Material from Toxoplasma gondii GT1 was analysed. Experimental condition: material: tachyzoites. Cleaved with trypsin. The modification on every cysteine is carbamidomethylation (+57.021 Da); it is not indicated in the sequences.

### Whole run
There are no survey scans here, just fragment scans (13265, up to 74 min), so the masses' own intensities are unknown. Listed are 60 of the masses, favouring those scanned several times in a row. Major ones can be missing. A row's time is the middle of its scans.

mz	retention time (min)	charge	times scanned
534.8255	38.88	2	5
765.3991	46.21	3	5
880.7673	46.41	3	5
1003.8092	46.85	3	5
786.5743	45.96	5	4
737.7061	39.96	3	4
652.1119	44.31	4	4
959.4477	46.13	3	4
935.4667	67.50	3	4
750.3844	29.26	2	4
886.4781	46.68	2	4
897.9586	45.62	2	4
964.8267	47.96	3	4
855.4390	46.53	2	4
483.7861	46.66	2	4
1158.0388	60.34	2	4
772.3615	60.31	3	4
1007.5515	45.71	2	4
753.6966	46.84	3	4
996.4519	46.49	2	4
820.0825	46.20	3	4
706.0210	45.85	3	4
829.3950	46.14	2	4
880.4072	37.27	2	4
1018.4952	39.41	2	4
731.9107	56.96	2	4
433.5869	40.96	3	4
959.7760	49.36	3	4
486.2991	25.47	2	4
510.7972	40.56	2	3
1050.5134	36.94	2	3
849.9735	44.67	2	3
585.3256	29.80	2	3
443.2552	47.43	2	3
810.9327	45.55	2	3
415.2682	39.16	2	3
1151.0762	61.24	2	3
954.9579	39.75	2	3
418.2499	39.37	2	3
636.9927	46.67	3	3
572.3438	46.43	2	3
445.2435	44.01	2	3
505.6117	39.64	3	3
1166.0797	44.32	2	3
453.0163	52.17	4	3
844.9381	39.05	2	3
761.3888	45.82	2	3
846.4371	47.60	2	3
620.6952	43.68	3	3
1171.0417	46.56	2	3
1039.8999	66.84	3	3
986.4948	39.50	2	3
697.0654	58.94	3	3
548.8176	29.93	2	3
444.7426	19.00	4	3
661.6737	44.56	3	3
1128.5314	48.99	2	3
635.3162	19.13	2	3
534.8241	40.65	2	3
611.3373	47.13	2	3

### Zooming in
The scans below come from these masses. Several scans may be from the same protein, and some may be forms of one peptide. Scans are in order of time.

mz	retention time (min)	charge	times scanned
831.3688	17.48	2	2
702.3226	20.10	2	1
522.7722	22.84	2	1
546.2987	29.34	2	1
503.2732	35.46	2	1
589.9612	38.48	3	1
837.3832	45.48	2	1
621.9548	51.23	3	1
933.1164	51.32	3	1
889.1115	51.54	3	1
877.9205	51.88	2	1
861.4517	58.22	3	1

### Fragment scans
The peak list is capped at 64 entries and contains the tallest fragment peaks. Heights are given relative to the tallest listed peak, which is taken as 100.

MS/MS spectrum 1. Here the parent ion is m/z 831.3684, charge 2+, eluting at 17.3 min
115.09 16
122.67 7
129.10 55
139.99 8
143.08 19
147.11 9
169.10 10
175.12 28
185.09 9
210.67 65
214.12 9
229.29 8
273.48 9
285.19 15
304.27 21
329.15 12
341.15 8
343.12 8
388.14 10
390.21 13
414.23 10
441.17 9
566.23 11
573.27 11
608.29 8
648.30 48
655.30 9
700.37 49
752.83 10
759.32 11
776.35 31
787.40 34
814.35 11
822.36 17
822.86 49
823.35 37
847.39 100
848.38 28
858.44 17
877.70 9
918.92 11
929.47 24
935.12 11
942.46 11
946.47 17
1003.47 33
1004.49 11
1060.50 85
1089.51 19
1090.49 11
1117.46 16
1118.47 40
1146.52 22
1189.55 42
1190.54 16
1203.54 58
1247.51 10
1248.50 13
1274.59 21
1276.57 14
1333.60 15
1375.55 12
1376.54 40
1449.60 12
Identified fragments:
mz,ion
175.12,y1+ +R
390.21,y3+ +SQ
700.37,y7+
787.40,y8+ +S
858.44,y9+ +A
929.47,y10+ +A
1089.51,y11+ +C
1146.52,y12+ +G
1203.54,y13+ +G
1274.59,y14+ +A
388.14,b5+
441.17,b6-H2O+
822.36,precursor-H2O++
822.86,precursor-NH3++
214.12,internal-AAA
Putative peptide: SDGGAAGGCAASPAAASQR (99%)
From: VOC domain-containing protein (TGGT1_205130, S7UUX9)

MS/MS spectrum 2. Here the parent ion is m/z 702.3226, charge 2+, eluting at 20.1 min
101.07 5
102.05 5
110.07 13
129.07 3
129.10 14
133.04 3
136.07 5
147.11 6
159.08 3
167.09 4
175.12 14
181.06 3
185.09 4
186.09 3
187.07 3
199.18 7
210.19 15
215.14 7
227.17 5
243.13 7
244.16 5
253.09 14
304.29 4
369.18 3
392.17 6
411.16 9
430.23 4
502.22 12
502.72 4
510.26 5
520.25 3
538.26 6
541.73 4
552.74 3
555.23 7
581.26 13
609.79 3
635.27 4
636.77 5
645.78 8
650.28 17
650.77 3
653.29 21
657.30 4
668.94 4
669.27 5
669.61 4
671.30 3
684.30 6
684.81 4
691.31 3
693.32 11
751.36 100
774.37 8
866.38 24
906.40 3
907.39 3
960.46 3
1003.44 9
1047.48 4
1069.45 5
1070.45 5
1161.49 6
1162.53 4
Identified fragments:
mz,ion
175.12,y1+ +R
392.17,y3+ +GC
555.23,y4+ +Y
751.36,y6+ +PV
866.38,y7+ +D
1003.44,y8+ +H
502.22,y8++
552.74,y9++ +T
1161.49,y10+ +G
581.26,y10++
645.78,y11++ +E
243.13,b2+ +LE
538.26,b5+ +GTH
653.29,b6+ +D
636.77,y11-H2O++
520.25,b5-H2O+
635.27,b6-H2O+
215.14,a2+
510.26,a5+
693.32,precursor-H2O++
159.08,internal-GT
187.07,internal-EG
253.09,internal-HD
411.16,internal-GTHD
102.05,E immonium
110.07,H immonium
133.04,C(cam) immonium
136.07,Y immonium
Putative peptide: LEGTHDPVYGCR (99%)
From: VOC domain-containing protein (TGGT1_205130, S7UUX9)

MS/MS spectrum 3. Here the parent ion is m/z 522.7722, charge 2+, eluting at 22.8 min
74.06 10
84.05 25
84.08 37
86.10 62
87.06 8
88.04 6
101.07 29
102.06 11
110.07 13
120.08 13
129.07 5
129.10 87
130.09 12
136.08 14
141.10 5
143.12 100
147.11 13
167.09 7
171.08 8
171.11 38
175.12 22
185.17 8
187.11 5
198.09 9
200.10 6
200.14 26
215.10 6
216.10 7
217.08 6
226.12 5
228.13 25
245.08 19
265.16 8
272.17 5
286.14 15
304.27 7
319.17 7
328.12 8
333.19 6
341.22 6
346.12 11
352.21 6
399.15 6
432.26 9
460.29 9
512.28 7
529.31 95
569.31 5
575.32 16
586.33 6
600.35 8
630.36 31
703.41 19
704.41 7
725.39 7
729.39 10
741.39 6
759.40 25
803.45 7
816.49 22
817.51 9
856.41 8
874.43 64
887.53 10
Identified fragments:
mz,ion
175.12,y1+ +R
319.17,y3+ +SG
432.26,y4+ +L
529.31,y5+ +P
265.16,y5++
630.36,y6+ +T
759.40,y7+ +E
874.43,y8+ +D
171.11,b2+ +AV
286.14,b3+ +D
512.28,y5-NH3+
741.39,y7-H2O+
856.41,y8-H2O+
143.12,a2+
187.11,internal-VD-CO
215.10,internal-VD
217.08,internal-DE-CO
245.08,internal-DE
328.12,internal-DET-H2O
346.12,internal-DET
74.06,T immonium
84.05,E-H2O immonium
86.10,L/I immonium
88.04,D immonium
102.06,E immonium
Putative peptide: AVDETPLSGR (99%)
From: VOC domain-containing protein (TGGT1_205130, S7UUX9)

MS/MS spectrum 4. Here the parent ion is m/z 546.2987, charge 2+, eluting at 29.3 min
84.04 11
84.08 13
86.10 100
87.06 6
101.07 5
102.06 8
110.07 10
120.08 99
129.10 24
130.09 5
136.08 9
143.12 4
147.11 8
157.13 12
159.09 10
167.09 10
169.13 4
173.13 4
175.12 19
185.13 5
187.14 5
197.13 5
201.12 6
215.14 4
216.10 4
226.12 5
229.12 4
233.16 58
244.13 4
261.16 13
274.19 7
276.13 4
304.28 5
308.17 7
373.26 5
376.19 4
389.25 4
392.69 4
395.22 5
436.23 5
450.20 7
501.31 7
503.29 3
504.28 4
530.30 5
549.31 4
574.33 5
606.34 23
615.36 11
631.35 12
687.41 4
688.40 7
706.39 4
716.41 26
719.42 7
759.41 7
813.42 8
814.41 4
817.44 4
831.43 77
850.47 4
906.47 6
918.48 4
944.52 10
Identified fragments:
mz,ion
175.12,y1+ +R
274.19,y2+ +V
373.26,y3+ +V
501.31,y4+ +Q
615.36,y5+ +N
716.41,y6+ +T
831.43,y7+ +D
944.52,y8+ +L
261.16,b2+ +FL
376.19,b3+ +D
813.42,y7-H2O+
814.41,y7-NH3+
233.16,a2+
201.12,internal-LD-CO
216.10,internal-TN
229.12,internal-LD
84.04,Q-NH3 immonium
86.10,L/I immonium
87.06,N immonium
101.07,Q immonium
120.08,F immonium
Putative peptide: FLDTNQVVR (99%)
From: Trehalose-phosphatase (TGGT1_297720, S7VZF6)

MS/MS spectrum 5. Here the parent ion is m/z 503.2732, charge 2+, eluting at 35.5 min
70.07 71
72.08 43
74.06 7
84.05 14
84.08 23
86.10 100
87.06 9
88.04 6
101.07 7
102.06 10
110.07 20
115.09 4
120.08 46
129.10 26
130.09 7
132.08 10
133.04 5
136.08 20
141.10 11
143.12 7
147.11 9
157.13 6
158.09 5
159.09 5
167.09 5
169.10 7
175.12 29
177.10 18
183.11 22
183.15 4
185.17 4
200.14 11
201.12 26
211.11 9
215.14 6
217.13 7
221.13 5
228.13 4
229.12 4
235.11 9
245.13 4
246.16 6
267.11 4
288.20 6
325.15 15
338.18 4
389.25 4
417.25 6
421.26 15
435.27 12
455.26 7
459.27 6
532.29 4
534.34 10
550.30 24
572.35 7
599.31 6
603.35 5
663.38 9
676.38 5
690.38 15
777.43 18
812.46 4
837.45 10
Identified fragments:
mz,ion
175.12,y1+ +R
421.26,y3+ +FV
550.30,y4+ +E
663.38,y5+ +L
777.43,y6+ +N
229.12,b2+ +EV
158.09,y1-NH3+
532.29,y4-H2O+
211.11,b2-H2O+
325.15,b3-H2O+
102.06,a1+
201.12,a2+
200.14,internal-NL-CO
228.13,internal-NL
72.08,V immonium
84.05,E-H2O immonium
86.10,L/I immonium
87.06,N immonium
120.08,F immonium
Putative peptide: EVNLEFVR (85%)
From: FF domain protein (TGGT1_316180, S7W176)

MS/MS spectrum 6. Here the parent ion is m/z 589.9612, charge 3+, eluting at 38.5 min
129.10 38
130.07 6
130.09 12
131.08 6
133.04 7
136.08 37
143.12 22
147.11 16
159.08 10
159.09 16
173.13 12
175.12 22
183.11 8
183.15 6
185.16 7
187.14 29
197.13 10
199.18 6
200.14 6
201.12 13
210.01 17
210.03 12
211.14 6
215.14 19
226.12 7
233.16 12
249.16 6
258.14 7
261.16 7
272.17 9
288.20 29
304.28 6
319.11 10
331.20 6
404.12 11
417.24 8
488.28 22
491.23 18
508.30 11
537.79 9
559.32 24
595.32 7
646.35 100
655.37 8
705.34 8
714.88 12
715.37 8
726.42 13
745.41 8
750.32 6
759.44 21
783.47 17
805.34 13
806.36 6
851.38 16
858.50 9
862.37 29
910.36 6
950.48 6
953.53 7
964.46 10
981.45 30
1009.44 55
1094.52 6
Identified fragments: -
Putative peptide: no confident match

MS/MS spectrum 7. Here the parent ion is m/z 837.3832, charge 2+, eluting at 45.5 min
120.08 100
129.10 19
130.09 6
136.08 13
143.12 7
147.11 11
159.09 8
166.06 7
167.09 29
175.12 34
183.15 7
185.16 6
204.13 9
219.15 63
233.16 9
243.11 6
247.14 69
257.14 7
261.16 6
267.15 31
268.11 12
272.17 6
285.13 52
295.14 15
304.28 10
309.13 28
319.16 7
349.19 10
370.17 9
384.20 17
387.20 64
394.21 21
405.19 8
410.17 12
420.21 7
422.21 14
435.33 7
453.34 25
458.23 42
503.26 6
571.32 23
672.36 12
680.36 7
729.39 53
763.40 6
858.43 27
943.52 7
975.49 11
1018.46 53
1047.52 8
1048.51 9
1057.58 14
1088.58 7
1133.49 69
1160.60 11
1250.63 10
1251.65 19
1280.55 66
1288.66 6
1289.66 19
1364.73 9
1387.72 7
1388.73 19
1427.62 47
Identified fragments:
mz,ion
175.12,y1+ +R
387.20,y3+ +PD
458.23,y4+ +A
571.32,y5+ +L
672.36,y6+ +T
729.39,y7+ +G
858.43,y8+ +E
1018.46,y9+ +C
1133.49,y10+ +D
1280.55,y11+ +F
1427.62,y12+ +F
247.14,b2+ +VF
394.21,b3+ +F
370.17,y3-NH3+
219.15,a2+
267.15,internal-FF-CO
295.14,internal-FF
410.17,internal-FFD
120.08,F immonium
Putative peptide: VFFFDCEGTLAPDR (99%)
From: Trehalose-phosphatase (TGGT1_297720, S7VZF6)
Likely interfering peptide: FHVEALAELLESDAK, charge 2, m/z 836.43; its peaks: y1+ 147.11, b2+ 285.13, b3+ 384.20, y4+ 420.21, y10+ 1088.58, y12+ 1288.66, y13+ 1387.72

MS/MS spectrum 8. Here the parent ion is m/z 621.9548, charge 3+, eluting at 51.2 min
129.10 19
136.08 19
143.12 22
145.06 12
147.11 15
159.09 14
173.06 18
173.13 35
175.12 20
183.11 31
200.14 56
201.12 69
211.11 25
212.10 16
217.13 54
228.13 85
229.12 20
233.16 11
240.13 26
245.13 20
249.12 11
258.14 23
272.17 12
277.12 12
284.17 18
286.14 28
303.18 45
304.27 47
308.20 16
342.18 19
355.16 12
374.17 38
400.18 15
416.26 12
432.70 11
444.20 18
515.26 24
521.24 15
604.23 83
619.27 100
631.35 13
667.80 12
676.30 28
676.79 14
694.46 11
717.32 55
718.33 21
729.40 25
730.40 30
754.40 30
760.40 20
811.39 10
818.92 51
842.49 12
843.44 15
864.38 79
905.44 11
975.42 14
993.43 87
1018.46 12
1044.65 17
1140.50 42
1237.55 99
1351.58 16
Identified fragments:
mz,ion
147.11,y1+ +K
284.17,y2+ +H
444.20,y3+ +C
604.23,y4+ +C
717.32,y5+ +I
864.38,y6+ +F
432.70,y6++
993.43,y7+ +E
1140.50,y8+ +F
1237.55,y9+ +P
619.27,y9++
1351.58,y10+ +N
676.30,y10++
173.06,b2+ +DG
286.14,b3+ +L
400.18,b4+ +N
129.10,y1-H2O+
975.42,y7-H2O+
667.80,y10-NH3++
145.06,a2+
258.14,a3+
200.14,internal-LN-CO
212.10,internal-NP
217.13,internal-PF-CO
228.13,internal-LN
245.13,internal-PF
249.12,internal-FE-CO
277.12,internal-FE
342.18,internal-NLN
374.17,internal-PFE
521.24,internal-PFEF
Putative peptide: DGLNLNPFEFICCHK (99%)
From: Trehalose-phosphatase (TGGT1_297720, S7VZF6)

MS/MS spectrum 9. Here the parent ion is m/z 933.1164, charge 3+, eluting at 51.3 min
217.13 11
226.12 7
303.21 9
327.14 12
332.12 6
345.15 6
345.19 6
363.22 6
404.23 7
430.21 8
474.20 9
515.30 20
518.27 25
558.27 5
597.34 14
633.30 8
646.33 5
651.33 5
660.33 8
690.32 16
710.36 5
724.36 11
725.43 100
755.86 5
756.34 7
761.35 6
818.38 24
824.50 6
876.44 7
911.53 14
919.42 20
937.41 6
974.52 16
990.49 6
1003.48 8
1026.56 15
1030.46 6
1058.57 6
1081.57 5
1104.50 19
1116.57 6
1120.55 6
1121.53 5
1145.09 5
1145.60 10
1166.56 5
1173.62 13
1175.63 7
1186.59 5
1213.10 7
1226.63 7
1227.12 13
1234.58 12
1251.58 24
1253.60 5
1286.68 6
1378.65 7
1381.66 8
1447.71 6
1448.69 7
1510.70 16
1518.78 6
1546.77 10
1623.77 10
Identified fragments: -
Putative peptide: unassigned

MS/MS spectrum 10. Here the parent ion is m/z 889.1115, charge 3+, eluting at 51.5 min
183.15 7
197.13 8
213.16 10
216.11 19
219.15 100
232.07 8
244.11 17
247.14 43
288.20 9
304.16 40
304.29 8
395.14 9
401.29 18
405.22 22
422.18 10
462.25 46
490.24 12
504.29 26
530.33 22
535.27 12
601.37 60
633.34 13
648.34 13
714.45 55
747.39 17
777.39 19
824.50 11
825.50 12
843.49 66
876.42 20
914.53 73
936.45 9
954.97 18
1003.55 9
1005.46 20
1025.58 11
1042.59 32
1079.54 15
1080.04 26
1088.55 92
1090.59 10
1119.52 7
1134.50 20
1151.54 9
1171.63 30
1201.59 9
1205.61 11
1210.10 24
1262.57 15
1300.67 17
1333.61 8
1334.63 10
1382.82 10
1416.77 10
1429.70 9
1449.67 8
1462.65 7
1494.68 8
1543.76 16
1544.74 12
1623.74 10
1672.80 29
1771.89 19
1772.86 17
Identified fragments:
mz,ion
288.20,y2+ +LR
401.29,y3+ +L
530.33,y4+ +E
601.37,y5+ +A
714.45,y6+ +I
843.49,y7+ +E
914.53,y8+ +A
1042.59,y9+ +Q
1171.63,y10+ +E
1300.67,y11+ +E
1429.70,y12+ +E
1543.76,y13+ +N
1672.80,y14+ +E
1771.89,y15+ +V
954.97,y16++ +H
1088.55,y19++ +PGI
1210.10,y21++ +GW
247.14,b2+ +FV
304.16,b3+ +G
490.24,b4+ +W
1623.74,b14+
1079.54,y19-H2O++
1080.04,y19-NH3++
1201.59,y21-NH3++
219.15,a2+
462.25,a4+
216.11,internal-GW-CO
244.11,internal-GW
405.22,internal-PGIH
504.29,internal-PGIHV
633.34,internal-PGIHVE
Putative peptide: FVGWPGIHVENEEEQAEIAELLR (99%)
From: Trehalose-phosphatase (TGGT1_297720, S7VZF6)

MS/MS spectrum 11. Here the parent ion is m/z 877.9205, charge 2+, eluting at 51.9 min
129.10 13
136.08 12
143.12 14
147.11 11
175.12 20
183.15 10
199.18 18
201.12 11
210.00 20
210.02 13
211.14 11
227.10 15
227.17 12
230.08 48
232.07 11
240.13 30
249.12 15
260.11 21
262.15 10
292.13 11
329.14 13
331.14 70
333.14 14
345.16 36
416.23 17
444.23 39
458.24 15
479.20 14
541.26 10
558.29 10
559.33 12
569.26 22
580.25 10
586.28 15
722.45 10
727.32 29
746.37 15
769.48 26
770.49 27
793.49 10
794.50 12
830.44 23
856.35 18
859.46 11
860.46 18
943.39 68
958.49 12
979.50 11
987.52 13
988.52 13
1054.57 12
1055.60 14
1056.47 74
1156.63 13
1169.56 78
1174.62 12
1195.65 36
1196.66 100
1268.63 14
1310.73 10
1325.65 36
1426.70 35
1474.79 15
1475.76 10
Identified fragments:
mz,ion
175.12,y1+ +R
262.15,y2+ +S
479.20,y4+ +GC
580.25,y5+ +T
727.32,y6+ +F
856.35,y7+ +E
943.39,y8+ +S
1056.47,y9+ +L
1169.56,y10+ +I
1268.63,y11+ +V
1325.65,y12+ +G
1426.70,y13+ +T
230.08,b2+ +DN
329.14,b3+ +V
586.28,b6+ +TGV
569.26,b6-NH3+
Putative peptide: DNVTGVILSEFTGCSR (99%)
From: Trehalose-phosphatase (TGGT1_297720, S7VZF6)
Likely interfering peptide: VCALIPDDVPILLDAK, charge 2, m/z 876.48; its peaks: y1+ 147.11, b2+ 260.11, b3+ 331.14, b4+ 444.23, y7+ 769.48, y11+ 1195.65

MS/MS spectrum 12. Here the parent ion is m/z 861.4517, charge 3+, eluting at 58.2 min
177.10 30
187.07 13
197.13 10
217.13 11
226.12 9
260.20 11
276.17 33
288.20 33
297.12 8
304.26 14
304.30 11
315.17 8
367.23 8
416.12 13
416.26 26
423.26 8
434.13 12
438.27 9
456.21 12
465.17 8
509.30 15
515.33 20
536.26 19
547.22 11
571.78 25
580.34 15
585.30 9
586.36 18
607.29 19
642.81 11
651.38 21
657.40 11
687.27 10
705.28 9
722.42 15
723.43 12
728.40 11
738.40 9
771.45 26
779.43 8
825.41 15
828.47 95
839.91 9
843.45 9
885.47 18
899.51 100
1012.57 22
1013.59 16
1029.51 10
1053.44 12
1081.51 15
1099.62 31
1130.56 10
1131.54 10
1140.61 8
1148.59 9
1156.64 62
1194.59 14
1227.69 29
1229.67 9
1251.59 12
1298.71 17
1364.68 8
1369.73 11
Identified fragments:
mz,ion
288.20,y2+ +LR
416.26,y3+ +Q
515.33,y4+ +V
586.36,y5+ +A
657.40,y6+ +A
771.45,y7+ +N
828.47,y8+ +G
899.51,y9+ +A
1012.57,y10+ +L
1099.62,y11+ +S
1156.64,y12+ +G
1227.69,y13+ +A
1298.71,y14+ +A
187.07,b2+ +DA
434.13,b4+ +SC
547.22,b5+ +L
705.28,b7+ +SA
416.12,b4-H2O+
687.27,b7-H2O+
197.13,internal-PV
367.23,internal-APVV
438.27,internal-PVVAA
509.30,internal-PVVAAA
Putative peptide: DASCLSAPVVAAAAAAGSLAGNAAVQLR (99%)
From: Trehalose-phosphatase (TGGT1_297720, S7VZF6)

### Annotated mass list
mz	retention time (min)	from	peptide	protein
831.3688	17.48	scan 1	SDGGAAGGCAASPAAASQR	VOC domain-containing protein (S7UUX9)
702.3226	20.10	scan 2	LEGTHDPVYGCR	VOC domain-containing protein (S7UUX9)
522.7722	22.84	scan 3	AVDETPLSGR	VOC domain-containing protein (S7UUX9)
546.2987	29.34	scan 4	FLDTNQVVR	Trehalose-phosphatase (S7VZF6)
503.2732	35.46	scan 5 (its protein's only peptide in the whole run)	EVNLEFVR	FF domain protein (S7W176) (rests on one peptide)
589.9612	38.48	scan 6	unlabelled	-
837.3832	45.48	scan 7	VFFFDCEGTLAPDR	Trehalose-phosphatase (S7VZF6)
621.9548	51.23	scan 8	DGLNLNPFEFICCHK	Trehalose-phosphatase (S7VZF6)
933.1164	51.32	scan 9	unlabelled	-
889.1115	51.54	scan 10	FVGWPGIHVENEEEQAEIAELLR	Trehalose-phosphatase (S7VZF6)
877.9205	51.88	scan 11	DNVTGVILSEFTGCSR	Trehalose-phosphatase (S7VZF6)
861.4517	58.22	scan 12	DASCLSAPVVAAAAAAGSLAGNAAVQLR	Trehalose-phosphatase (S7VZF6)

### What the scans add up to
- Scans 1, 2 and 3: 3 peptides of VOC domain-containing protein (TGGT1_205130, S7UUX9). These scans cover residues 2787-2805, 4271-4280 and 4780-4791 of its 4815 residues.
- Scans 4, 7, 8, 10, 11 and 12: 6 peptides of Trehalose-phosphatase (TGGT1_297720, S7VZF6). These scans cover residues 301-323, 639-669, 758-766, 775-788 and 1131-1158 of its 1222 residues.